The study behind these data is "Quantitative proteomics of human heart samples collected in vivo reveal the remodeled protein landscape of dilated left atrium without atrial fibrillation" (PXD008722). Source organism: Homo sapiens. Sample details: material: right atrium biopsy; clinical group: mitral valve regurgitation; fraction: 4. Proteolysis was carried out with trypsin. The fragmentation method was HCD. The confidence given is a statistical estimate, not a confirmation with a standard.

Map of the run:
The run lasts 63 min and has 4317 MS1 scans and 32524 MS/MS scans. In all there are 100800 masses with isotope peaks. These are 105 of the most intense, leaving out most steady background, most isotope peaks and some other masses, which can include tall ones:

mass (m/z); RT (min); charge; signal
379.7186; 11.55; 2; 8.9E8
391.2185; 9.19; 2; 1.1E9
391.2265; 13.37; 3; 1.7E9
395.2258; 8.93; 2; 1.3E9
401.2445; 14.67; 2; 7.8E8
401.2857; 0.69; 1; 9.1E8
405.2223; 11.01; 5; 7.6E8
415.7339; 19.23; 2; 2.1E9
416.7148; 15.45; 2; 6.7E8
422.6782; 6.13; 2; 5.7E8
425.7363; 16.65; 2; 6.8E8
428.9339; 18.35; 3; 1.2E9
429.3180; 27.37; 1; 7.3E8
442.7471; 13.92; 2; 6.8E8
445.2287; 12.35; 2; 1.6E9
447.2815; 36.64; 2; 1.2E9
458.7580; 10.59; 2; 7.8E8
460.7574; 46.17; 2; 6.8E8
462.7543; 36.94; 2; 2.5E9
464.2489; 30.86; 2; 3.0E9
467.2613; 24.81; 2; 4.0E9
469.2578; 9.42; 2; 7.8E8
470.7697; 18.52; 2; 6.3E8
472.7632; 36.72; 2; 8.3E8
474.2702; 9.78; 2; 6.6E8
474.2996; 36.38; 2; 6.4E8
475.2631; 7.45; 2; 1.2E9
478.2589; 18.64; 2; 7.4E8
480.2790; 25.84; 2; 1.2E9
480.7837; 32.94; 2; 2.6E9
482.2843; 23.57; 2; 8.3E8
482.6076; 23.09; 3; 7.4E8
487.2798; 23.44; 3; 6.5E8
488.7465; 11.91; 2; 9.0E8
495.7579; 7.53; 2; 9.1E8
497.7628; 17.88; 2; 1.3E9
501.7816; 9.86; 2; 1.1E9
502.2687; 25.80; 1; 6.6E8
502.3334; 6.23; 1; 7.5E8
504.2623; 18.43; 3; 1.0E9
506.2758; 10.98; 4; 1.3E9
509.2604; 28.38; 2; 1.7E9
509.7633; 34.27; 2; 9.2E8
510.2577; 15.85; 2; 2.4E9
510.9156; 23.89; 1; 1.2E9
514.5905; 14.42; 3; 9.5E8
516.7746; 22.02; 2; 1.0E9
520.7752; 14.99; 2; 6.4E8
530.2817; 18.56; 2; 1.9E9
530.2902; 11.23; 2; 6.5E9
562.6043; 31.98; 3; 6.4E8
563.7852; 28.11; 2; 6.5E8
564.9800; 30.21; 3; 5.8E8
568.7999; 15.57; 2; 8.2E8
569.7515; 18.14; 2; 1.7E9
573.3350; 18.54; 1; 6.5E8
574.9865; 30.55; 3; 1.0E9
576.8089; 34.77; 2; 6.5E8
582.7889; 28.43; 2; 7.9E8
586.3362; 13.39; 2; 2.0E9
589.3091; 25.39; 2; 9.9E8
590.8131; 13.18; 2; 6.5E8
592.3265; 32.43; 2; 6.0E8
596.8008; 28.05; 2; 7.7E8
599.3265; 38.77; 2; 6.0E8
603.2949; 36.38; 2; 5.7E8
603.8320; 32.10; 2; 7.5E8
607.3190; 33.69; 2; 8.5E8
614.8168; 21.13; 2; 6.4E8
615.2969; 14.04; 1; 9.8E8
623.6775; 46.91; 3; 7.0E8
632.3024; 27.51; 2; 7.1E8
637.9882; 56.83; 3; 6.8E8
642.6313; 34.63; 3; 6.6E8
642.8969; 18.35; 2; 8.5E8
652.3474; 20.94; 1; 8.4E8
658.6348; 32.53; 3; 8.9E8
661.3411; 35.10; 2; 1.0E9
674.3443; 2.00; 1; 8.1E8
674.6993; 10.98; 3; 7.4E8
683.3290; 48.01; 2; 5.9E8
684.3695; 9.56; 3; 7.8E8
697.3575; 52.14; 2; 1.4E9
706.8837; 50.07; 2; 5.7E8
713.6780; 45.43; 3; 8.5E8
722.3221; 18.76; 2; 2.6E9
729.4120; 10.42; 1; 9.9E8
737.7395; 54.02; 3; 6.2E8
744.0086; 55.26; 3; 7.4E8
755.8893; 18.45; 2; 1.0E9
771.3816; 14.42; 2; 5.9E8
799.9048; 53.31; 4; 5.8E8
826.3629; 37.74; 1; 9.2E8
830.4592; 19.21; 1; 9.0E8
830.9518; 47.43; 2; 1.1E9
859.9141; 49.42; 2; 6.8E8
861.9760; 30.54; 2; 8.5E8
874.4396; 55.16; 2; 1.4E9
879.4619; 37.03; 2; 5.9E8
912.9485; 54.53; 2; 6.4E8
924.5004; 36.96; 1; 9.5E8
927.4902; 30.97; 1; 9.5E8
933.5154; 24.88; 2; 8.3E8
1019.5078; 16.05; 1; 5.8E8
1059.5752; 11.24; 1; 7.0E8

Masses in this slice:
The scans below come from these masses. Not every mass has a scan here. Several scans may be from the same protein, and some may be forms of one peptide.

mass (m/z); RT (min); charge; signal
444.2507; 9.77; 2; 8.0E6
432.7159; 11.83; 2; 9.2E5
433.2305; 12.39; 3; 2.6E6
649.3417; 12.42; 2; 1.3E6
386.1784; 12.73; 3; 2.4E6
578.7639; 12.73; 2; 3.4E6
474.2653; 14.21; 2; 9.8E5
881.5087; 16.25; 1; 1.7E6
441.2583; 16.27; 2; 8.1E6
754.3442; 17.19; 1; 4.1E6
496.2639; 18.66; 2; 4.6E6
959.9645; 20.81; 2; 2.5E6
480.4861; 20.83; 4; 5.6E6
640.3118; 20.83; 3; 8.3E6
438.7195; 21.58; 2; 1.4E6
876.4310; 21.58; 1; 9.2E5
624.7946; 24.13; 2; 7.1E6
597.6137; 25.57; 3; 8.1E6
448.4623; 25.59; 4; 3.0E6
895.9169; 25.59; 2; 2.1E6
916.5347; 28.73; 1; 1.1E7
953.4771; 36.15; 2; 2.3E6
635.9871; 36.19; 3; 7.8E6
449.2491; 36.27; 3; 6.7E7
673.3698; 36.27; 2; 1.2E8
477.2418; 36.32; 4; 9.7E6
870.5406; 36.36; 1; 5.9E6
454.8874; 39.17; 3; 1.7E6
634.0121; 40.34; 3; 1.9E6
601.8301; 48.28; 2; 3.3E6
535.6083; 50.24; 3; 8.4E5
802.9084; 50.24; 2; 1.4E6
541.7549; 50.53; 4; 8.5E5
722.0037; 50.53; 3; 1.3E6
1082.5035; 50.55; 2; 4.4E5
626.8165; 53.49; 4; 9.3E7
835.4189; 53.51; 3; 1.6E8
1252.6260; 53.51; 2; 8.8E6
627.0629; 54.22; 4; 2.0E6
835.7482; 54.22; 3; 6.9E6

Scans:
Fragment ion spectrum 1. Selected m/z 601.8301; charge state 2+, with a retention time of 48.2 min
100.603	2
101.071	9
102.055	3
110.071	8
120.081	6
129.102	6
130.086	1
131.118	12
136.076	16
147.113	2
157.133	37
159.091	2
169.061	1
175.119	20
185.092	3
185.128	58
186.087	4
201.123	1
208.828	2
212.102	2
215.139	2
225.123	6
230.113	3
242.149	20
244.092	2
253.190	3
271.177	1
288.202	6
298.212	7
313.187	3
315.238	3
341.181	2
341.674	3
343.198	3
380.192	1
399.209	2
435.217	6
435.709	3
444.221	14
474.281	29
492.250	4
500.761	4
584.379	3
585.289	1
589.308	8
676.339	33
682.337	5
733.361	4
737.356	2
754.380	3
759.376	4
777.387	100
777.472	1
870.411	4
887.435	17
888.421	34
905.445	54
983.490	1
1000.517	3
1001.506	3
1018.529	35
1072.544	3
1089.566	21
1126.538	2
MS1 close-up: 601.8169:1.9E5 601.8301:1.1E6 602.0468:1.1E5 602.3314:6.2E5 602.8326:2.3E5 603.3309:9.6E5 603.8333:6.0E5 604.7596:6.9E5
Rank 1: LALQTSDWIR
Posterior probability: 99%
Protein: Nicotinamide/nicotinic acid mononucleotide adenylyltransferase 3 (NMNAT3, Q96T66)
Matched peaks:
  101.07 immonium Q
  157.13 a2
  159.09 immonium W
  175.12 y1
  185.13 b2
  212.10 internal QT-H2O
  230.11 internal QT
  242.15 internal LQ
  271.18 y2-NH3
  288.20 y2
  298.21 b3
  313.19 internal ALQ
  343.20 internal LQT
  380.19 y6-H2O(2+)
  444.22 y7-H2O(2+)
  474.28 y3
  500.76 y8-H2O(2+)
  589.31 y4
  676.34 y5
  759.38 y6-H2O
  777.39 y6
  887.44 y7-H2O
  888.42 y7-NH3
  905.45 y7
  1000.52 y8-H2O
  1001.51 y8-NH3
  1018.53 y8
  1072.54 y9-NH3
  1089.57 y9

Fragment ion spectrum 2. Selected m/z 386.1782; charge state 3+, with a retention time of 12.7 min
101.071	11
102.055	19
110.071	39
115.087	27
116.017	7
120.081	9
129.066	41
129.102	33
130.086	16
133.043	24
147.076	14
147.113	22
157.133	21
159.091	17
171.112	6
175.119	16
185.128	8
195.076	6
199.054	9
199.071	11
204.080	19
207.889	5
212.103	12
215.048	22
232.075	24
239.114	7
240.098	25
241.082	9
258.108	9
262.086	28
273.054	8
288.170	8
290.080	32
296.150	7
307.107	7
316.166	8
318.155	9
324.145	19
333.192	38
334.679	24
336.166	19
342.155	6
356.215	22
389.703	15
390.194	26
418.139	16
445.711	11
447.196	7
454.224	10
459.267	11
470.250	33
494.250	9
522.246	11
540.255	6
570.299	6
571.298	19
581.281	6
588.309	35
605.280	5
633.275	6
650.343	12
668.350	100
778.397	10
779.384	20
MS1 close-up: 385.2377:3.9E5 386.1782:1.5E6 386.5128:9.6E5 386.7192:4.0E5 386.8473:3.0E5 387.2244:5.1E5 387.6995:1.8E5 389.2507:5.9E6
Rank 1: AC[+57.0215]EQPTHWK
Posterior probability: 99%
Protein: GDP-fucose protein O-fucosyltransferase 2 (POFUT2, Q9Y2G5)
Matched peaks:
  101.07 immonium Q
  102.06 immonium E
  110.07 immonium H
  129.10 y1-H2O
  130.09 y1-NH3
  133.04 immonium C(cam)
  147.11 y1
  159.09 immonium W
  204.08 a2
  232.08 b2
  239.11 internal TH
  240.10 internal EQ-H2O
  258.11 internal EQ
  262.09 internal C[+57.0215]E-CO
  290.08 internal C[+57.0215]E
  296.15 internal HW-CO
  316.17 y2-NH3
  318.16 internal PTH-H2O
  324.15 internal HW
  333.19 y2
  334.68 y5(2+)
  336.17 internal PTH
  389.70 y6-H2O(2+)
  390.19 y6-NH3(2+)
  418.14 internal C[+57.0215]EQ
  454.22 y7-H2O(2+)
  470.25 y3
  522.25 internal PTHW
  571.30 y4
  650.34 y5-H2O
  668.35 y5
  778.40 y6-H2O
  779.38 y6-NH3

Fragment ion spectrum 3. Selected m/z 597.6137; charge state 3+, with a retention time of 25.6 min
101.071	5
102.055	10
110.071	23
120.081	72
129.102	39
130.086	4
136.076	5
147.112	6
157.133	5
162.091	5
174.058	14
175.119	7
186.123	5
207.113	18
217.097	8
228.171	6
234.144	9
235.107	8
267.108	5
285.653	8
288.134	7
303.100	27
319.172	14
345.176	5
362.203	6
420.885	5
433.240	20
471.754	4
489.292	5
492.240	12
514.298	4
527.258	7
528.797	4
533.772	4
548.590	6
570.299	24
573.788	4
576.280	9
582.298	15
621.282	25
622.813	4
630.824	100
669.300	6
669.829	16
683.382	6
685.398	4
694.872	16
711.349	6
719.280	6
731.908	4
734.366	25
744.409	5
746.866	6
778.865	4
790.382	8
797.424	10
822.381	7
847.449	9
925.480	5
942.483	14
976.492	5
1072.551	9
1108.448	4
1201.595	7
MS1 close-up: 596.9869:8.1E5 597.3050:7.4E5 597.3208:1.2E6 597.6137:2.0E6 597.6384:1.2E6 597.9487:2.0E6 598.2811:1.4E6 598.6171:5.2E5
Rank 1: FSAM[+15.9949]HEFQNLHAQSK
Posterior probability: 99%
Protein: Glycogen [starch] synthase, muscle (GYS1, P13807)
Matched peaks:
  101.07 immonium Q
  102.06 immonium E
  110.07 immonium H
  120.08 immonium F
  129.10 y1-H2O
  130.09 y1-NH3
  147.11 y1
  207.11 a2
  217.10 b2-H2O
  234.14 y2
  235.11 b2
  285.65 y5(2+)
  288.13 b3-H2O
  345.18 y3-NH3
  362.20 y3
  433.24 y4
  548.59 y14(3+)
  570.30 y5
  576.28 precursor-CH4SO(3+)
  669.83 y11(2+)
  683.38 y6
  719.28 b6
  746.87 y13-CH4SO(2+)
  778.87 y13(2+)
  790.38 y14-CH4SO(2+)
  797.42 y7
  822.38 y14(2+)
  925.48 y8
  1072.55 y9
  1108.45 b9
  1201.60 y10

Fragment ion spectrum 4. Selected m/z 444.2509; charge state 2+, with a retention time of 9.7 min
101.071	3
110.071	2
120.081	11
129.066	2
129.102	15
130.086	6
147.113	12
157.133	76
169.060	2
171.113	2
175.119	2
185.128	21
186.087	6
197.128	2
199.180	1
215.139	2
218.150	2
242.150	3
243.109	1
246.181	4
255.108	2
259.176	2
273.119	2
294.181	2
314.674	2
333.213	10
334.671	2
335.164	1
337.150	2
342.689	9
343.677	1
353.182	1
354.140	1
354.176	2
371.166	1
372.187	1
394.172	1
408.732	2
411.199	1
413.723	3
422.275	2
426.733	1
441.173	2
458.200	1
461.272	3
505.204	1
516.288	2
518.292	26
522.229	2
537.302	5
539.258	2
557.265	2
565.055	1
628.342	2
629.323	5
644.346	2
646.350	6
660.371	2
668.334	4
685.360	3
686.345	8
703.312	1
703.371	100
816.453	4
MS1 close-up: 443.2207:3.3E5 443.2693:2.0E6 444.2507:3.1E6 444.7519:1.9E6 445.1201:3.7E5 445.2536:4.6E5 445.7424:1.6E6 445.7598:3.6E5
Rank 1: ALGQGQSVK
Posterior probability: 99%
Protein: Nicotinamide/nicotinic acid mononucleotide adenylyltransferase 3 (NMNAT3, Q96T66)
Matched peaks:
  101.07 immonium Q
  129.10 y1-H2O
  130.09 y1-NH3
  147.11 y1
  157.13 a2
  171.11 internal LG
  185.13 b2
  186.09 internal GQ
  242.15 b3
  243.11 internal GQG
  246.18 y2
  255.11 internal GQS-H2O
  273.12 internal GQS
  314.67 y6-H2O(2+)
  333.21 y3
  343.68 y7-NH3(2+)
  353.18 b4-NH3
  371.17 internal GQGQ
  372.19 internal GQSV
  408.73 y8(2+)
  461.27 y4
  518.29 y5
  628.34 y6-H2O
  629.32 y6-NH3
  646.35 y6
  685.36 y7-H2O
  686.35 y7-NH3
  703.37 y7
  816.45 y8

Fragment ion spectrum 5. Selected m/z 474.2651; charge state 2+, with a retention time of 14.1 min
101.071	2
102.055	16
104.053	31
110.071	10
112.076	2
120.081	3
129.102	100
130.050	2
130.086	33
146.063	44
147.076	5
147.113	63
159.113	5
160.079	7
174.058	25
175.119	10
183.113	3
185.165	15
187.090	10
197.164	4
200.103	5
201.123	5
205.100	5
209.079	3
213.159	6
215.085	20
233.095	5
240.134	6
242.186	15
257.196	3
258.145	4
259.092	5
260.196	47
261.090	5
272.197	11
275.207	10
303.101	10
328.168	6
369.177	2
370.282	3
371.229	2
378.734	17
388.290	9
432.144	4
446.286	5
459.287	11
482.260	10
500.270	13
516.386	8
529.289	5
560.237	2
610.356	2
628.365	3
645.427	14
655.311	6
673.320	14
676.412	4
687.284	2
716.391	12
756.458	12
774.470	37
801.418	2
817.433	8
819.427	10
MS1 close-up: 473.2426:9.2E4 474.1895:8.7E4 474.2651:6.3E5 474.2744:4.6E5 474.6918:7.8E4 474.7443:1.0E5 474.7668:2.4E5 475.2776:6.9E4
Rank 1: [+42.0106]-MEEKLKK
Posterior probability: 99%
Protein: Adenylate kinase isoenzyme 1 (AK1, P00568)
Matched peaks:
  102.06 immonium E
  104.05 immonium M
  129.10 y1-H2O
  130.09 y1-NH3
  146.06 a1
  147.11 y1
  174.06 b1
  240.13 internal EK-H2O
  242.19 internal KL
  257.20 y2-H2O
  258.15 internal EK
  259.09 internal EE
  275.21 y2
  303.10 b2
  370.28 y3-H2O
  371.23 internal EKL
  378.73 y6-H2O(2+)
  388.29 y3
  432.14 b3
  500.27 internal EEKL
  516.39 y4
  560.24 b4
  645.43 y5
  655.31 b5-H2O
  673.32 b5
  756.46 y6-H2O
  774.47 y6
  801.42 b6

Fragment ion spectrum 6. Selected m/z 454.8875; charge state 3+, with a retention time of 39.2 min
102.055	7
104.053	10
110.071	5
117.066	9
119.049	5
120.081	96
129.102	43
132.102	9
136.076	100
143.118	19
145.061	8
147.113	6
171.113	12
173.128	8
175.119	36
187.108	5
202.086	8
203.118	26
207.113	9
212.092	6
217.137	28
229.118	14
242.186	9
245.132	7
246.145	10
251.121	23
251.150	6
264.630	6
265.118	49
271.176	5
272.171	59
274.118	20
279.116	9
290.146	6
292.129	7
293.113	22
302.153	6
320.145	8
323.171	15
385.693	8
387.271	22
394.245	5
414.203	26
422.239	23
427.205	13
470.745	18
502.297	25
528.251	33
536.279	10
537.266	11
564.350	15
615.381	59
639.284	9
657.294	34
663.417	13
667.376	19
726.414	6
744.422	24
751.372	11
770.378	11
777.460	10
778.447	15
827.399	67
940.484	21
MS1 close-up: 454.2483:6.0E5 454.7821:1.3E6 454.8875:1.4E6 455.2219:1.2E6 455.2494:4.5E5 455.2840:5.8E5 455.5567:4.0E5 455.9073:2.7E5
Rank 1: GSFMLGLETHDR
Posterior probability: 99%
Protein: COP9 signalosome complex subunit 5 (COPS5, Q92905)
Matched peaks:
  102.06 immonium E
  104.05 immonium M
  110.07 immonium H
  117.07 a2
  120.08 immonium F
  145.06 b2
  175.12 y1
  264.63 y4(2+)
  274.12 b3-H2O
  290.15 y2
  292.13 b3
  302.15 internal MLG
  320.15 y5-H2O(2+)
  385.69 y6(2+)
  414.20 y7(2+)
  427.21 y3
  470.75 y8(2+)
  528.25 y4
  639.28 y5-H2O
  657.29 y5
  770.38 y6
  827.40 y7
  940.48 y8

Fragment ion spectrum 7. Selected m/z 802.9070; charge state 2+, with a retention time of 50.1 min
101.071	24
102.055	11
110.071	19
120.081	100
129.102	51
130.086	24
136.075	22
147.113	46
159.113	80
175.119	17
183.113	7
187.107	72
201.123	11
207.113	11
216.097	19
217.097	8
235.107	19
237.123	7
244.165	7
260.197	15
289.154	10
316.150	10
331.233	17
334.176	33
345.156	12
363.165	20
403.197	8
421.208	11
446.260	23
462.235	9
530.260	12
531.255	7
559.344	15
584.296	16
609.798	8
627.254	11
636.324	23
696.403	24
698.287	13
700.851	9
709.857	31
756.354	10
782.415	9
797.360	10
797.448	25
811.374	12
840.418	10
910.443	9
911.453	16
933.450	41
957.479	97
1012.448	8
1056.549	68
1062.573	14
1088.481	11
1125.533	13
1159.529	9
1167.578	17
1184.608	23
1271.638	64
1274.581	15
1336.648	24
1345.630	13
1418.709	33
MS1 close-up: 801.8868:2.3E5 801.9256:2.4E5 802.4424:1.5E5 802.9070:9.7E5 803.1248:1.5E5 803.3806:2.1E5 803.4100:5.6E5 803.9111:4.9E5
Rank 1: SVFSQVC[+57.0215]THLDALK
Posterior probability: 99%
Protein: Adenylate kinase isoenzyme 1 (AK1, P00568)
Matched peaks:
  101.07 immonium Q
  110.07 immonium H
  120.08 immonium F
  129.10 y1-H2O
  130.09 y1-NH3
  147.11 y1
  159.11 a2
  187.11 b2
  207.11 internal FS-CO
  216.10 internal SQ
  217.10 internal FS-H2O
  235.11 internal FS
  260.20 y2
  331.23 y3
  334.18 b3
  345.16 internal FSQ-H2O
  363.17 internal FSQ
  403.20 b4-H2O
  421.21 b4
  446.26 y4
  462.24 internal VFSQ
  531.26 b5-H2O
  559.34 y5
  584.30 y10-NH3(2+)
  636.32 y11(2+)
  696.40 y6
  700.85 y12-H2O(2+)
  709.86 y12(2+)
  797.45 y7
  957.48 y8
  1056.55 y9
  1167.58 y10-NH3
  1184.61 y10
  1271.64 y11
  1274.58 b11
  1345.63 b12
  1418.71 y12

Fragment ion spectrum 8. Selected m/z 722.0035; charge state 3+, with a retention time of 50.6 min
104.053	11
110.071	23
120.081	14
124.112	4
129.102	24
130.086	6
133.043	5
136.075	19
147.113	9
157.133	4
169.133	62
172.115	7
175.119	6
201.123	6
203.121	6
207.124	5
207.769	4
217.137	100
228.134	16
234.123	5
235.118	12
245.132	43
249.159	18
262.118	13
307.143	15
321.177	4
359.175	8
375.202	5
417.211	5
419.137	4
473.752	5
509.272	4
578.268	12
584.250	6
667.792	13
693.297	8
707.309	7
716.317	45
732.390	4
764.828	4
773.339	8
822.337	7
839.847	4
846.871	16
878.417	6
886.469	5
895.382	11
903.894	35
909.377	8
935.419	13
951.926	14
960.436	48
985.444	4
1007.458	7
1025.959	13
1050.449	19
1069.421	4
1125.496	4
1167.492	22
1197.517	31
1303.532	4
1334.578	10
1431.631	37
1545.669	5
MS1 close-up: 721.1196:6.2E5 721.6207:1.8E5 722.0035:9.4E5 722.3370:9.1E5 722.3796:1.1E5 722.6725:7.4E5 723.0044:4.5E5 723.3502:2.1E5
Rank 1: IMINFNPHFDLEDRDC[+57.0215]K
Posterior probability: 99%
Protein: Neuropilin-1 (NRP1, O14786)
Matched peaks:
  104.05 immonium M
  110.07 immonium H
  120.08 immonium F
  129.10 y1-H2O
  130.09 y1-NH3
  133.04 immonium C(cam)
  147.11 y1
  207.12 internal PH-CO
  217.14 a2
  228.13 internal IN
  234.12 internal NF-CO
  235.12 internal PH
  245.13 b2
  262.12 internal NF
  307.14 y2
  359.18 internal MIN
  375.20 internal INF
  578.27 y4
  667.79 y10(2+)
  693.30 y5
  707.31 y11-H2O(2+)
  716.32 y11(2+)
  764.83 y12-NH3(2+)
  773.34 y12(2+)
  822.34 y6
  846.87 y13(2+)
  895.38 y14-NH3(2+)
  903.89 y14(2+)
  935.42 y7
  951.93 y15-NH3(2+)
  960.44 y15(2+)
  1025.96 y16(2+)
  1050.45 y8
  1197.52 y9
  1334.58 y10
  1431.63 y11
  1545.67 y12

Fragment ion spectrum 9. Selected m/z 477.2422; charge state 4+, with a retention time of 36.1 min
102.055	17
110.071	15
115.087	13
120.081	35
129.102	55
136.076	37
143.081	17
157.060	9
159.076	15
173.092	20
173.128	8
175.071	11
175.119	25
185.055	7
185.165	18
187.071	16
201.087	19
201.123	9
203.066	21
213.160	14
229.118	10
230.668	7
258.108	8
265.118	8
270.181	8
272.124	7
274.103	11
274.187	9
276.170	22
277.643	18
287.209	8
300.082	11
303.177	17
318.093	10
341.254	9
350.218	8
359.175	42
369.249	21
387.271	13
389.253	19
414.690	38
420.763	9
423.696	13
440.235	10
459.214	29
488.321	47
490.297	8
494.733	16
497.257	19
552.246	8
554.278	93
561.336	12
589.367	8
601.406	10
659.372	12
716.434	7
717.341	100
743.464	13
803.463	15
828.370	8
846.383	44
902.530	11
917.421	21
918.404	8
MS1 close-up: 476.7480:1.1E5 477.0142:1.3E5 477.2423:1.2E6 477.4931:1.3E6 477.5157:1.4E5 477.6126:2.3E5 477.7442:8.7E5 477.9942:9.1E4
Rank 1: FKIVLDSDAAEYGGHQR
Posterior probability: 99%
Protein: 1,4-alpha-glucan-branching enzyme (GBE1, Q04446)
Matched peaks:
  102.06 immonium E
  110.07 immonium H
  115.09 internal AA-CO
  120.08 immonium F
  136.08 immonium Y
  143.08 internal AA
  159.08 internal DA-CO
  173.09 internal AE-CO
  175.07 internal DS-CO
  175.12 y1
  185.06 internal DS-H2O
  185.17 internal IV-CO
  187.07 internal DA
  201.09 internal AE
  201.12 internal LD-CO
  203.07 internal DS
  213.16 internal IV
  229.12 internal LD
  258.11 internal DAA
  272.12 internal AAE
  274.10 internal SDA
  276.17 b2
  277.64 y5(2+)
  300.08 internal DSD-H2O
  303.18 y2
  318.09 internal DSD
  341.25 internal KIV
  359.18 y6(2+)
  389.25 b3
  414.69 y7-H2O(2+)
  423.70 y7(2+)
  440.24 y3
  459.21 y8(2+)
  488.32 b4
  494.73 y9(2+)
  497.26 y4
  552.25 y10(2+)
  554.28 y5
  601.41 b5
  716.43 b6
  717.34 y6
  803.46 b7
  828.37 y7-H2O
  846.38 y7
  917.42 y8

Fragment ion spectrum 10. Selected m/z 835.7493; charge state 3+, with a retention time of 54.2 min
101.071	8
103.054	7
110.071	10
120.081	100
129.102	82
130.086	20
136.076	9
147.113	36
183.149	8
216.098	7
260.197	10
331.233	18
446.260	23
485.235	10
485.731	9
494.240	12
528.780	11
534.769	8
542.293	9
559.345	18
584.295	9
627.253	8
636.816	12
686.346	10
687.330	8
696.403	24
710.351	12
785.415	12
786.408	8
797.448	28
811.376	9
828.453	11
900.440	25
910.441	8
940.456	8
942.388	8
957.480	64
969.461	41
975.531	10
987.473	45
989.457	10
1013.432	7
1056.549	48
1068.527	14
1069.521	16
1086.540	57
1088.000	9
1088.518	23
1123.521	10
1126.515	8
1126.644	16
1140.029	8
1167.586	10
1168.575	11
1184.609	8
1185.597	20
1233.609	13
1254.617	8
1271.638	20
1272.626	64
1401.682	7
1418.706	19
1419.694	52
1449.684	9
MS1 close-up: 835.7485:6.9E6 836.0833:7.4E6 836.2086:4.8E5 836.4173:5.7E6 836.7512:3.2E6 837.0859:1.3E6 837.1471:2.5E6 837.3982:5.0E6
Compared with scan 7, the neutral mass is about 900.43 Da heavier. Recurring here: that scan's y2, y3, y4, y5, y6, y7, y8 and y9.
Rank 1: KVNAEGSVDSVFSQ[+0.9840]VC[+57.0215]THLDALK
Posterior probability: 98%
Protein: Adenylate kinase isoenzyme 1 (AK1, P00568)
Matched peaks:
  110.07 immonium H
  120.08 immonium F
  129.10 y1-H2O
  130.09 y1-NH3
  147.11 y1
  260.20 y2
  331.23 y3
  446.26 y4
  485.24 b10-H2O(2+)
  485.73 b10-NH3(2+)
  494.24 b10(2+)
  528.78 y9(2+)
  534.77 b11-H2O(2+)
  542.29 b5
  559.35 y5
  584.30 y10-H2O(2+)
  636.82 y11(2+)
  686.35 b7
  696.40 y6
  710.35 y12(2+)
  785.42 b8
  797.45 y7
  900.44 b9
  910.44 y16(2+)
  940.46 y8-NH3
  957.48 y8
  969.46 b10-H2O
  987.47 b10
  1056.55 y9
  1068.53 b11-H2O
  1069.52 b11-NH3
  1086.54 b11
  1088.00 b20(2+)
  1123.52 b21(2+)
  1167.59 y10-H2O
  1168.58 y10-NH3
  1185.60 y10
  1233.61 b12
  1254.62 y11-H2O
  1272.63 y11
  1401.68 y12-H2O
  1419.69 y12
  1449.68 b14

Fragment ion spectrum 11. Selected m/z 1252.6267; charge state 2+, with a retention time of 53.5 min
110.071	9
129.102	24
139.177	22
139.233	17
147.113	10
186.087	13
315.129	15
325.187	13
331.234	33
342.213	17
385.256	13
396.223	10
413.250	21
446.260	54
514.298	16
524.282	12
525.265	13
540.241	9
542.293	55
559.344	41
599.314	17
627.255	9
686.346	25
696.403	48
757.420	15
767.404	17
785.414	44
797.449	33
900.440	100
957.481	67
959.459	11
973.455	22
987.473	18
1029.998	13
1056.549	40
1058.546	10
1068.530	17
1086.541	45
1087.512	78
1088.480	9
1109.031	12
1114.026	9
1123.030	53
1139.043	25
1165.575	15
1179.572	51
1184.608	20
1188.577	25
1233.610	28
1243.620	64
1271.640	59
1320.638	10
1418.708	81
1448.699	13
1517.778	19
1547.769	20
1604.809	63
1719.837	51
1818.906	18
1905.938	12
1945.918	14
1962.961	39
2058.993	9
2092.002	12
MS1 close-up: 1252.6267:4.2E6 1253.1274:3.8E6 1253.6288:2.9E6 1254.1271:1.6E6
Relative to scan 10, this peptide measures about 0.99 Da lighter. The peaks in common include scan 10's y1, y3, y4, y5, y6, y7, y8 and y9. Shifted by that mass, divided by the ion's charge: scan 10's b14 to 1448.70, b20(2+) to 1087.51, b21(2+) to 1123.03, y10 to 1184.61, y11 to 1271.64.
Rank 1: KVNAEGSVDSVFSQVC[+57.0215]THLDALK
Posterior probability: 99%
Protein: Adenylate kinase isoenzyme 1 (AK1, P00568)
Matched peaks:
  110.07 immonium H
  129.10 y1-H2O
  147.11 y1
  186.09 internal NA
  315.13 internal NAE
  325.19 b3-NH3
  331.23 y3
  342.21 b3
  385.26 a4
  396.22 b4-NH3
  413.25 b4
  446.26 y4
  514.30 a5
  524.28 b5-H2O
  525.27 b5-NH3
  542.29 b5
  559.34 y5
  599.31 b6
  686.35 b7
  696.40 y6
  757.42 a8
  767.40 b8-H2O
  785.41 b8
  797.45 y7
  900.44 b9
  957.48 y8
  973.46 b18(2+)
  987.47 b10
  1030.00 b19(2+)
  1056.55 y9
  1058.55 a11
  1068.53 b11-H2O
  1086.54 b11
  1087.51 b20(2+)
  1114.03 b21-H2O(2+)
  1123.03 b21(2+)
  1139.04 y21(2+)
  1179.57 b22(2+)
  1184.61 y10
  1188.58 y22(2+)
  1233.61 b12
  1243.62 precursor-H2O(2+)
  1271.64 y11
  1320.64 b13
  1418.71 y12
  1448.70 b14
  1517.78 y13
  1547.77 b15
  1604.81 y14
  1719.84 y15
  1818.91 y16
  1905.94 y17
  1945.92 b18
  1962.96 y18
  2058.99 b19
  2092.00 y19

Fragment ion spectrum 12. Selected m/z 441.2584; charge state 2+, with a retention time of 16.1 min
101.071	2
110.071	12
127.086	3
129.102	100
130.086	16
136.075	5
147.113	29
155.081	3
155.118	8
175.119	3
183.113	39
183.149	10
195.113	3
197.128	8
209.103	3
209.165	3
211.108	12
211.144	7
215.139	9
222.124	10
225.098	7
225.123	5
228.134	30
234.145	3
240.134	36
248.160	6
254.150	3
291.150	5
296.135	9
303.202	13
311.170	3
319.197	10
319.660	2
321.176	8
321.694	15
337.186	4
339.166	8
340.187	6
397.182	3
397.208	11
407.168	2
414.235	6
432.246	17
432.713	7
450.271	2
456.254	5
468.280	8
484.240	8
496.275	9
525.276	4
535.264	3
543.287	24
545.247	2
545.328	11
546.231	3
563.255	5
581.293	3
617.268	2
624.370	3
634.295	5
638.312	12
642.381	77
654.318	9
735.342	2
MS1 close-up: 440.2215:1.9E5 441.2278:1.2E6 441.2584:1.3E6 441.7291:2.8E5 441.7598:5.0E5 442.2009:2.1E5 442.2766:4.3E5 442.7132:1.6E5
Rank 1: [-17.0265]-QKPIEGVK
Posterior probability: 99%
Protein: Iron-sulfur cluster transfer protein NUBPL (NUBPL, Q8TB37)
Matched peaks:
  101.07 immonium Q
  129.10 y1-H2O
  130.09 y1-NH3
  147.11 y1
  222.12 b2-H2O
  240.13 b2
  303.20 y3
  321.69 y6(2+)
  337.19 b3
  340.19 internal PIE
  397.21 internal PIEG
  414.24 y4-H2O
  432.25 y4
  450.27 b4
  468.28 internal KPIE
  496.28 internal PIEGV
  545.33 y5
  624.37 y6-H2O
  642.38 y6

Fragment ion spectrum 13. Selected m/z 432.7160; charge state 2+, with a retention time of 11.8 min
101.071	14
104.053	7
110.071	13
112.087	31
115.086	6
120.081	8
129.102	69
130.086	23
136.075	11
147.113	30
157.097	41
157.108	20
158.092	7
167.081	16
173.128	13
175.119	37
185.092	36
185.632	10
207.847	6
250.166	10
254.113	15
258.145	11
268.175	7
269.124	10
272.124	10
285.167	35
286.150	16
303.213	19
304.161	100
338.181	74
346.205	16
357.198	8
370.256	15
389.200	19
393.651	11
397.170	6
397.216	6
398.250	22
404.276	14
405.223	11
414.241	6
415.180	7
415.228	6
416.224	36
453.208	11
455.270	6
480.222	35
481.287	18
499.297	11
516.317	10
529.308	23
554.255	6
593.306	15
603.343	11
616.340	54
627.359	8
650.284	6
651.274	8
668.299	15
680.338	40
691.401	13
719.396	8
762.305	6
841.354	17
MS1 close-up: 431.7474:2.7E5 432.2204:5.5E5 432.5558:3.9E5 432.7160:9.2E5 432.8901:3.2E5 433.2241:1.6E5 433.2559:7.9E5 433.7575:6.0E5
Rank 1: SPSLGTM[+15.9949]R
Posterior probability: 99%
Protein: Fructosamine-3-kinase (FN3K, Q9H479)
Matched peaks:
  104.05 immonium M
  112.09 immonium R-NH3
  157.10 a2
  157.11 y1-H2O
  158.09 y1-NH3
  167.08 b2-H2O
  175.12 y1
  185.09 b2
  254.11 b3-H2O
  258.15 internal SLG
  272.12 b3
  357.20 y7-CH4SO(2+)
  389.20 y7(2+)
  416.22 y4-CH4SO
  480.22 y4
  529.31 y5-CH4SO
  593.31 y5
  616.34 y6-CH4SO
  680.34 y6
Further peaks fit a co-eluting peptide: RQITQNTDYR (3+), giving b2 285.17, y2 338.18, b3 398.25, y3 453.21, b4 499.30, y4 554.26, b5 627.36, y5 668.30

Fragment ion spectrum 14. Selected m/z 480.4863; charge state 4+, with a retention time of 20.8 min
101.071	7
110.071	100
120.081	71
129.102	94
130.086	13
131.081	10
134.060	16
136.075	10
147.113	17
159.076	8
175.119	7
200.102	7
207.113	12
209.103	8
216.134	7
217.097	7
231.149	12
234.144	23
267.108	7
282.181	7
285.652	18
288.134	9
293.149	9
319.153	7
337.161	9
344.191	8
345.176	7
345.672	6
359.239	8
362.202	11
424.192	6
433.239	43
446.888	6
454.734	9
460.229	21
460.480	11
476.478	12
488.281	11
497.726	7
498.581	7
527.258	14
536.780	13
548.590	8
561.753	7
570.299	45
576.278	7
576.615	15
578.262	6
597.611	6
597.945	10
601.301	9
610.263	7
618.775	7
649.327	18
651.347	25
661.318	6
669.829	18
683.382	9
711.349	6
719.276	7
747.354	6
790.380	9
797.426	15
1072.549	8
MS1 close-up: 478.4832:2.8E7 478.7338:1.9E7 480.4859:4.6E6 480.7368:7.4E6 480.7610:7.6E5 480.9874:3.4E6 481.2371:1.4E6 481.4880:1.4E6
Compared with scan 3, the neutral mass is about 128.10 Da heavier. Recurring here: that scan's y4, y5, y5(2+), y6, y7, y9, y11(2+) and y14(3+).
Rank 1: KFSAM[+15.9949]HEFQNLHAQSK
Posterior probability: 99%
Protein: Glycogen [starch] synthase, muscle (GYS1, P13807)
Matched peaks:
  101.07 immonium Q
  110.07 immonium H
  120.08 immonium F
  129.10 y1-H2O
  130.09 y1-NH3
  131.08 internal SA-CO
  147.11 y1
  159.08 internal SA
  200.10 internal AQ
  209.10 internal HA
  216.13 y2-H2O
  234.14 y2
  267.11 internal HE
  285.65 y5(2+)
  337.16 internal HAQ
  344.19 y3-H2O
  345.18 y3-NH3
  362.20 y3
  424.19 b7(2+)
  433.24 y4
  446.89 y11(3+)
  454.73 y8-NH3(2+)
  497.73 b8(2+)
  536.78 y9(2+)
  548.59 y14(3+)
  561.75 b9(2+)
  570.30 y5
  597.61 y15(3+)
  597.95 y15(3+) M+1
  601.30 y10(2+)
  610.26 b10-NH3(2+)
  618.78 b10(2+)
  661.32 y11-NH3(2+)
  669.83 y11(2+)
  683.38 y6
  797.43 y7
  1072.55 y9

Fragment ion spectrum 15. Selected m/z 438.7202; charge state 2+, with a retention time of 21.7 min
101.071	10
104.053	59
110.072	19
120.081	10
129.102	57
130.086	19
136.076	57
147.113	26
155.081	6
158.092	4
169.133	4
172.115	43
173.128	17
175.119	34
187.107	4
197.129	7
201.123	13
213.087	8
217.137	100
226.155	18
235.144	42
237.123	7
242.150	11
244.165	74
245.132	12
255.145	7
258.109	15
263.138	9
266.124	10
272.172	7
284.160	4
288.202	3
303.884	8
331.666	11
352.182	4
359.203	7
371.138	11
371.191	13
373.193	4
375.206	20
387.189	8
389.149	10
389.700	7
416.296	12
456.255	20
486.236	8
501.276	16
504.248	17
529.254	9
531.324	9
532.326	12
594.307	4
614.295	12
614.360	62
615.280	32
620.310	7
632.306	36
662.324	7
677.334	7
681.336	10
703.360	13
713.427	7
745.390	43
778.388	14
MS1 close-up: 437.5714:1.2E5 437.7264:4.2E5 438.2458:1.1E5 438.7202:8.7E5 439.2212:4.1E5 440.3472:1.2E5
Rank 1: MLQEMPK
Posterior probability: 99%
Protein: Isoform 6 of Titin (TTN, Q8WZ42-6)
Matched peaks:
  101.07 immonium Q
  104.05 immonium M
  129.10 y1-H2O
  130.09 y1-NH3
  147.11 y1
  217.14 a2
  226.16 y2-H2O
  244.17 y2
  245.13 b2
  371.14 internal QEM-H2O
  371.19 internal LQE
  373.19 b3
  375.21 y3
  389.15 internal QEM
  486.24 y4-H2O
  504.25 y4
  614.30 y5-H2O
  615.28 y5-NH3
  632.31 y5
  745.39 y6

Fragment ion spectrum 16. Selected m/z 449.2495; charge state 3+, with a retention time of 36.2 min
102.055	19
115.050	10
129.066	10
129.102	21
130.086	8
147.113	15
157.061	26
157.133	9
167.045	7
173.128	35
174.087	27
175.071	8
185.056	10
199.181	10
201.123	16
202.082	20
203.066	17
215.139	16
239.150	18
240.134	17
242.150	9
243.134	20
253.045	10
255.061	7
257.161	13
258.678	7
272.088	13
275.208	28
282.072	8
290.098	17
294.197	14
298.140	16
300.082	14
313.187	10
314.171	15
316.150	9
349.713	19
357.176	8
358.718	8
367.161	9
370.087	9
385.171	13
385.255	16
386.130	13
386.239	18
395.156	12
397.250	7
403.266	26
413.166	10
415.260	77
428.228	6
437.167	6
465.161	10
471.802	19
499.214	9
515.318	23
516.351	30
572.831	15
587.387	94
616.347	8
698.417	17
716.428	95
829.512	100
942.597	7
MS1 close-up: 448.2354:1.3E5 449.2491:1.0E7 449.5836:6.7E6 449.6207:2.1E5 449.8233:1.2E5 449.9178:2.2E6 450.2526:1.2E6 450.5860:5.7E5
Rank 1: NSDSILEAIQKK
Posterior probability: 99%
Protein: NADH dehydrogenase [ubiquinone] flavoprotein 2, mitochondrial (NDUFV2, P19404)
Matched peaks:
  102.06 immonium E
  129.10 y1-H2O
  130.09 y1-NH3
  147.11 y1
  173.13 internal SI-CO
  174.09 a2
  175.07 internal SD-CO
  185.06 b2-NH3
  201.12 internal SI
  202.08 b2
  203.07 internal SD
  215.14 internal LE-CO
  242.15 internal IQ
  243.13 internal LE
  257.16 internal QK
  258.68 y4(2+)
  272.09 internal SDS-H2O
  275.21 y2
  290.10 internal SDS
  294.20 y5(2+)
  298.14 internal DSI-H2O
  300.08 b3-NH3
  313.19 internal AIQ
  314.17 internal LEA
  316.15 internal DSI
  349.71 y6-H2O(2+)
  358.72 y6(2+)
  385.26 y3-H2O
  386.13 b4-H2O
  386.24 y3-NH3
  403.27 y3
  415.26 y7(2+)
  471.80 y8(2+)
  499.21 b5-H2O
  515.32 y9(2+)
  516.35 y4
  572.83 y10(2+)
  587.39 y5
  616.35 y11(2+)
  698.42 y6-H2O
  716.43 y6
  829.51 y7
  942.60 y8

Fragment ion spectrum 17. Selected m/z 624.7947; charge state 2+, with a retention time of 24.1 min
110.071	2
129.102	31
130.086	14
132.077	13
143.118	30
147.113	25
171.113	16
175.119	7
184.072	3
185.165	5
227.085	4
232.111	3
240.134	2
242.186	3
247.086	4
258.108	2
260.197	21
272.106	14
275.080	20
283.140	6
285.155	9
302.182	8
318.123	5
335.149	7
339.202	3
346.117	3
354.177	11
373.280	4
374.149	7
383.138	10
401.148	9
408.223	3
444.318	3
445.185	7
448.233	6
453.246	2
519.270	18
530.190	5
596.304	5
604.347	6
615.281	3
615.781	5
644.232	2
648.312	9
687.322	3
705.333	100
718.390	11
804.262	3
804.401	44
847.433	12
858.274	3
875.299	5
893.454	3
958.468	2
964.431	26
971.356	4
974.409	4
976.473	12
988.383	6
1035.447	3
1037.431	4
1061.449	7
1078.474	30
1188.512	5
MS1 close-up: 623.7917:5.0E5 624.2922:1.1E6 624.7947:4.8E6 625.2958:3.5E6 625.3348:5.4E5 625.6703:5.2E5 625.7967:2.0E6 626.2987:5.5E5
Rank 1: AVNC[+57.0215]VGEAIC[+57.0215]R
Posterior probability: 99%
Protein: Isoform 6 of Titin (TTN, Q8WZ42-6)
Matched peaks:
  143.12 a2
  171.11 b2
  175.12 y1
  247.09 internal NC[+57.0215]-CO
  258.11 internal GEA
  275.08 internal NC[+57.0215]
  285.16 b3
  318.12 y2-NH3
  335.15 y2
  374.15 internal VNC[+57.0215]
  445.19 b4
  448.23 y3
  519.27 y4
  648.31 y5
  687.32 y6-H2O
  705.33 y6
  804.40 y7
  964.43 y8
  1061.45 y9-NH3
  1078.47 y9

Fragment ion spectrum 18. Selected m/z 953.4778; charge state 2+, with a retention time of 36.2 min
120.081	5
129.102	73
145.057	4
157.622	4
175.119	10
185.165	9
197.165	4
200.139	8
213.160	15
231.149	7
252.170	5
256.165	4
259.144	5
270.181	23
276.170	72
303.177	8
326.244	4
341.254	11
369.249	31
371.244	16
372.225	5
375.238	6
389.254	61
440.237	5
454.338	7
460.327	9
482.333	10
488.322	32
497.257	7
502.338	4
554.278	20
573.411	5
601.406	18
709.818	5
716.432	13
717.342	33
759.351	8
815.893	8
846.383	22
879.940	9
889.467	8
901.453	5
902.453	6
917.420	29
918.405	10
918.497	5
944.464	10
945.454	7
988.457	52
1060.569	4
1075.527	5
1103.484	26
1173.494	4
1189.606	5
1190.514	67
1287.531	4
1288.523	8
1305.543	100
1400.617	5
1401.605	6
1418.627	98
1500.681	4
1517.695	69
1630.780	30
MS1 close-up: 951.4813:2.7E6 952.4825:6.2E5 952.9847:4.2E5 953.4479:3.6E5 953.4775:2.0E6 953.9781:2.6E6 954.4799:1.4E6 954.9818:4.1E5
Same neutral mass as scan 9, at another charge and at about the same time. The peaks in common include that scan's y1, y2, y3, y4, y5, y6, y7 and y8.
Rank 1: FKIVLDSDAAEYGGHQR
Posterior probability: 99%
Protein: 1,4-alpha-glucan-branching enzyme (GBE1, Q04446)
Matched peaks:
  120.08 immonium F
  175.12 y1
  185.17 internal IV-CO
  213.16 internal IV
  259.14 b2-NH3
  276.17 b2
  303.18 y2
  326.24 internal IVL
  341.25 internal KIV
  371.24 b3-H2O
  372.23 b3-NH3
  389.25 b3
  440.24 y3
  454.34 internal KIVL
  460.33 a4
  488.32 b4
  497.26 y4
  554.28 y5
  573.41 a5
  601.41 b5
  709.82 y13(2+)
  716.43 b6
  717.34 y6
  759.35 y14(2+)
  815.89 y15(2+)
  846.38 y7
  879.94 y16(2+)
  917.42 y8
  918.50 b8
  944.46 precursor-H2O(2+)
  988.46 y9
  1060.57 b10
  1103.48 y10
  1173.49 y11-NH3
  1189.61 b11
  1190.51 y11
  1287.53 y12-H2O
  1288.52 y12-NH3
  1305.54 y12
  1400.62 y13-H2O
  1401.61 y13-NH3
  1418.63 y13
  1500.68 y14-NH3
  1517.70 y14
  1630.78 y15

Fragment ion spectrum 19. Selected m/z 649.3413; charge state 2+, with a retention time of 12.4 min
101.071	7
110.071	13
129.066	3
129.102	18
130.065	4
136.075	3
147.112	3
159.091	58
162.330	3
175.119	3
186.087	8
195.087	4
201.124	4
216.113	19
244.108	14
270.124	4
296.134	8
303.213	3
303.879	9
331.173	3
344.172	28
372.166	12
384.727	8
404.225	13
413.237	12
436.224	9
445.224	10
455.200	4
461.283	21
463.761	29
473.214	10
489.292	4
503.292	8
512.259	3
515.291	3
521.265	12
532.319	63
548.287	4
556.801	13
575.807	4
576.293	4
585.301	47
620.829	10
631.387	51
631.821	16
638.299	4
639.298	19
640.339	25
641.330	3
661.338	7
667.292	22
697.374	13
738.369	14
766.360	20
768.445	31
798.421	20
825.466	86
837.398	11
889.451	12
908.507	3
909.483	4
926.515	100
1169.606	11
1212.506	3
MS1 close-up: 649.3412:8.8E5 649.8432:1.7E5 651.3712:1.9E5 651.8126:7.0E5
Rank 1: GAGWTGHVAGTRK
Posterior probability: 99%
Protein: Nicotinate-nucleotide pyrophosphorylase [carboxylating] (QPRT, Q15274)
Matched peaks:
  101.07 a2
  110.07 immonium H
  129.07 b2
  129.10 y1-H2O
  147.11 y1
  159.09 immonium W
  186.09 b3
  195.09 internal GH
  216.11 internal GW-CO
  244.11 internal GW
  296.13 internal TGH
  303.21 y2
  344.17 a4
  372.17 b4
  384.73 y7(2+)
  413.24 y8(2+)
  455.20 b5-H2O
  461.28 y4
  463.76 y9(2+)
  473.21 b5
  515.29 y5-NH3
  532.32 y5
  548.29 y10-NH3(2+)
  556.80 y10(2+)
  576.29 b12(2+)
  620.83 y12(2+)
  631.39 y6
  639.30 a7
  640.34 precursor-H2O(2+)
  667.29 b7
  738.37 a8
  766.36 b8
  768.45 y7
  825.47 y8
  837.40 b9
  908.51 y9-H2O
  909.48 y9-NH3
  926.52 y9
  1169.61 y11

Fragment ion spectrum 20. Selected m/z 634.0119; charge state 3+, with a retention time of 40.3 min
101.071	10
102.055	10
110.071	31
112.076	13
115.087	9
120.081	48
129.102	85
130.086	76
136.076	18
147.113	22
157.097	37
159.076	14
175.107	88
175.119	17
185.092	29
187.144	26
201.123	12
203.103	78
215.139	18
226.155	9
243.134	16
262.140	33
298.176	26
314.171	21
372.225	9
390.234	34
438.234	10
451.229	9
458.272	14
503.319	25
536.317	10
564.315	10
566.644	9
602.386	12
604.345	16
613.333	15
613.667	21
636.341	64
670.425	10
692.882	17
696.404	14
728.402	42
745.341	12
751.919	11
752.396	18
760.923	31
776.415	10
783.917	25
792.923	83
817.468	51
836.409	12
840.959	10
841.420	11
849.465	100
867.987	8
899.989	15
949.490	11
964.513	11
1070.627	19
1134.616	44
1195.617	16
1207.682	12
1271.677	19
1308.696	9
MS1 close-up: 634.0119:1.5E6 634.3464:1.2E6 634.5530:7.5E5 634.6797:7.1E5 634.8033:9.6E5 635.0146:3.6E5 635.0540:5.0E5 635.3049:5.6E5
Rank 1: TTIEAIHGLM[+15.9949]SQVIKDK
Posterior probability: 99%
Protein: COP9 signalosome complex subunit 5 (COPS5, Q92905)
Matched peaks:
  101.07 immonium Q
  102.06 immonium E
  110.07 immonium H
  129.10 y1-H2O
  130.09 y1-NH3
  147.11 y1
  175.11 a2
  185.09 b2-H2O
  187.14 internal TI-CO
  203.10 b2
  215.14 internal TI
  243.13 internal IE
  262.14 y2
  298.18 b3-H2O
  314.17 internal IEA
  372.23 y3-H2O
  390.23 y3
  451.23 internal EAIH
  503.32 y4
  566.64 y15(3+)
  602.39 y5
  604.35 y11-CH4SO(2+)
  636.34 y11(2+)
  692.88 y12(2+)
  696.40 y13-CH4SO(2+)
  728.40 y13(2+)
  760.92 y14-CH4SO(2+)
  783.92 y14-H2O(2+)
  792.92 y14(2+)
  817.47 y15-CH4SO(2+)
  840.96 y15-NH3(2+)
  849.47 y15(2+)
  867.99 y16-CH4SO(2+)
  899.99 y16(2+)
  964.51 y8
  1134.62 y10
  1207.68 y11-CH4SO
  1271.68 y11

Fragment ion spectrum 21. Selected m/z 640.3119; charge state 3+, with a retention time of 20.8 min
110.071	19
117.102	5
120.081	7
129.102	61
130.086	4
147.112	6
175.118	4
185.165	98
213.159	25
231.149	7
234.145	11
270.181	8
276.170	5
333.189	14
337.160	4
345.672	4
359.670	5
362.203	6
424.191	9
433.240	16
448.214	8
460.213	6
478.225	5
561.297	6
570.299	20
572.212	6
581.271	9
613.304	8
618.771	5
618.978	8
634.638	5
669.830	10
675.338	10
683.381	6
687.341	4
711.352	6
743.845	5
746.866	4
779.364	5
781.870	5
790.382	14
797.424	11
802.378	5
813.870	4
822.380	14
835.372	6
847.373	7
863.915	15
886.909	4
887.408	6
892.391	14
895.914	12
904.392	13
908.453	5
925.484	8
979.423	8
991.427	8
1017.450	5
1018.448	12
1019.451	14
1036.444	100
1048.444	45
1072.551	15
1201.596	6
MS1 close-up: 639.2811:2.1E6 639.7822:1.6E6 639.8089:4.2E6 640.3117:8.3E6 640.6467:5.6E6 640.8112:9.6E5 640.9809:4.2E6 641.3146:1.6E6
The same neutral mass as scan 14, at another charge and at about the same time. The peaks in common include that scan's y2, y3, y4, y5, y6, y7, y9 and y11(2+).
Rank 1: KFSAM[+15.9949]HEFQNLHAQSK
Posterior probability: 99%
Protein: Glycogen [starch] synthase, muscle (GYS1, P13807)
Matched peaks:
  110.07 immonium H
  120.08 immonium F
  129.10 y1-H2O
  130.09 y1-NH3
  147.11 y1
  234.15 y2
  276.17 b2
  333.19 y6-H2O(2+)
  337.16 internal HAQ
  359.67 b6(2+)
  362.20 y3
  424.19 b7(2+)
  433.24 y4
  570.30 y5
  581.27 b5
  618.77 b10(2+)
  618.98 precursor-CH4SO(3+)
  634.64 precursor-NH3(3+)
  669.83 y11(2+)
  683.38 y6
  743.85 b12(2+)
  779.36 b13(2+)
  790.38 y14-CH4SO(2+)
  797.42 y7
  813.87 y14-NH3(2+)
  822.38 y14(2+)
  847.37 b7
  863.92 y15-CH4SO(2+)
  886.91 b15(2+)
  887.41 y15-NH3(2+)
  895.91 y15(2+)
  908.45 y8-NH3
  925.48 y8
  1072.55 y9
  1201.60 y10

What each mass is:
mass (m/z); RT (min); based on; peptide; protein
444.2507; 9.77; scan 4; ALGQGQSVK; NMNAT3
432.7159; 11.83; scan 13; SPSLGTM[+15.9949]R; FN3K
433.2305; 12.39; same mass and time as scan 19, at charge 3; GAGWTGHVAGTRK; QPRT
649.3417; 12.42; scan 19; GAGWTGHVAGTRK; QPRT
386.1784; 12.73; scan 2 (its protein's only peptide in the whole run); AC[+57.0215]EQPTHWK; POFUT2 (rests on one peptide)
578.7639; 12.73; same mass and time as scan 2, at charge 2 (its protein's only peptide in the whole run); AC[+57.0215]EQPTHWK; POFUT2 (rests on one peptide)
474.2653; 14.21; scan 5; [+42.0106]-MEEKLKK; AK1
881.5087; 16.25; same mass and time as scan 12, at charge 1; [-17.0265]-QKPIEGVK; NUBPL
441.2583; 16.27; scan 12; [-17.0265]-QKPIEGVK; NUBPL
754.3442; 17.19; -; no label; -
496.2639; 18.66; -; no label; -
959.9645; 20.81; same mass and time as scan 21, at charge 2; KFSAM[+15.9949]HEFQNLHAQSK; GYS1
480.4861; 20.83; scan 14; KFSAM[+15.9949]HEFQNLHAQSK; GYS1
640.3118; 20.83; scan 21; KFSAM[+15.9949]HEFQNLHAQSK; GYS1
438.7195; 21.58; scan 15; MLQEMPK; TTN
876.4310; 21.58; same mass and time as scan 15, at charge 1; MLQEMPK; TTN
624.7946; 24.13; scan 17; AVNC[+57.0215]VGEAIC[+57.0215]R; TTN
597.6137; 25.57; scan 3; FSAM[+15.9949]HEFQNLHAQSK; GYS1
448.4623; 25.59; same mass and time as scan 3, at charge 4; FSAM[+15.9949]HEFQNLHAQSK; GYS1
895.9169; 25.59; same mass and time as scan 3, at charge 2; FSAM[+15.9949]HEFQNLHAQSK; GYS1
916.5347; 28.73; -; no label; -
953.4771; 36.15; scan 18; FKIVLDSDAAEYGGHQR; GBE1
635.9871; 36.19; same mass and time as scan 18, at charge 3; FKIVLDSDAAEYGGHQR; GBE1
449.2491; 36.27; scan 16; NSDSILEAIQKK; NDUFV2
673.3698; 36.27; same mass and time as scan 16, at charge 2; NSDSILEAIQKK; NDUFV2
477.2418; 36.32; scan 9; FKIVLDSDAAEYGGHQR; GBE1
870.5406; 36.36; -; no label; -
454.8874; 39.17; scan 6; GSFMLGLETHDR; COPS5
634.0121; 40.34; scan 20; TTIEAIHGLM[+15.9949]SQVIKDK; COPS5
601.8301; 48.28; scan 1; LALQTSDWIR; NMNAT3
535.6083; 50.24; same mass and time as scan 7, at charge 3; SVFSQVC[+57.0215]THLDALK; AK1
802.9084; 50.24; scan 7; SVFSQVC[+57.0215]THLDALK; AK1
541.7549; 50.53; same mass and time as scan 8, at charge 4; IMINFNPHFDLEDRDC[+57.0215]K; NRP1
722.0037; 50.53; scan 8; IMINFNPHFDLEDRDC[+57.0215]K; NRP1
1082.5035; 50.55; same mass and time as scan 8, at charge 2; IMINFNPHFDLEDRDC[+57.0215]K; NRP1
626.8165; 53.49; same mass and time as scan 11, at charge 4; KVNAEGSVDSVFSQVC[+57.0215]THLDALK; AK1
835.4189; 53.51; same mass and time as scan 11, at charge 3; KVNAEGSVDSVFSQVC[+57.0215]THLDALK; AK1
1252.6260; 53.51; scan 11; KVNAEGSVDSVFSQVC[+57.0215]THLDALK; AK1
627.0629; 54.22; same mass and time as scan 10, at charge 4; KVNAEGSVDSVFSQ[+0.9840]VC[+57.0215]THLDALK; AK1
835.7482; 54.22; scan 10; KVNAEGSVDSVFSQ[+0.9840]VC[+57.0215]THLDALK; AK1

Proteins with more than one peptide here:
- Scans 1 and 4: 2 peptides of Nicotinamide/nicotinic acid mononucleotide adenylyltransferase 3 (NMNAT3, Q96T66). These scans cover residues 70-79 and 208-216 of its 252 residues.
- Scans 3, 14 and 21: 2 peptides of Glycogen [starch] synthase, muscle (GYS1, P13807). These scans cover residues 286-301 of its 737 residues.
- Scans 5, 7, 10 and 11: 3 peptides of Adenylate kinase isoenzyme 1 (AK1, P00568). These scans cover residues 1-7 and 172-194 of its 194 residues.
- Scans 6 and 20: 2 peptides of COP9 signalosome complex subunit 5 (COPS5, Q92905). These scans cover residues 283-294 and 310-326 of its 334 residues.
- Scans 15 and 17: 2 peptides of Isoform 6 of Titin (TTN, Q8WZ42-6). These scans cover residues 4160-4166 and 5455-5465 of its 5604 residues.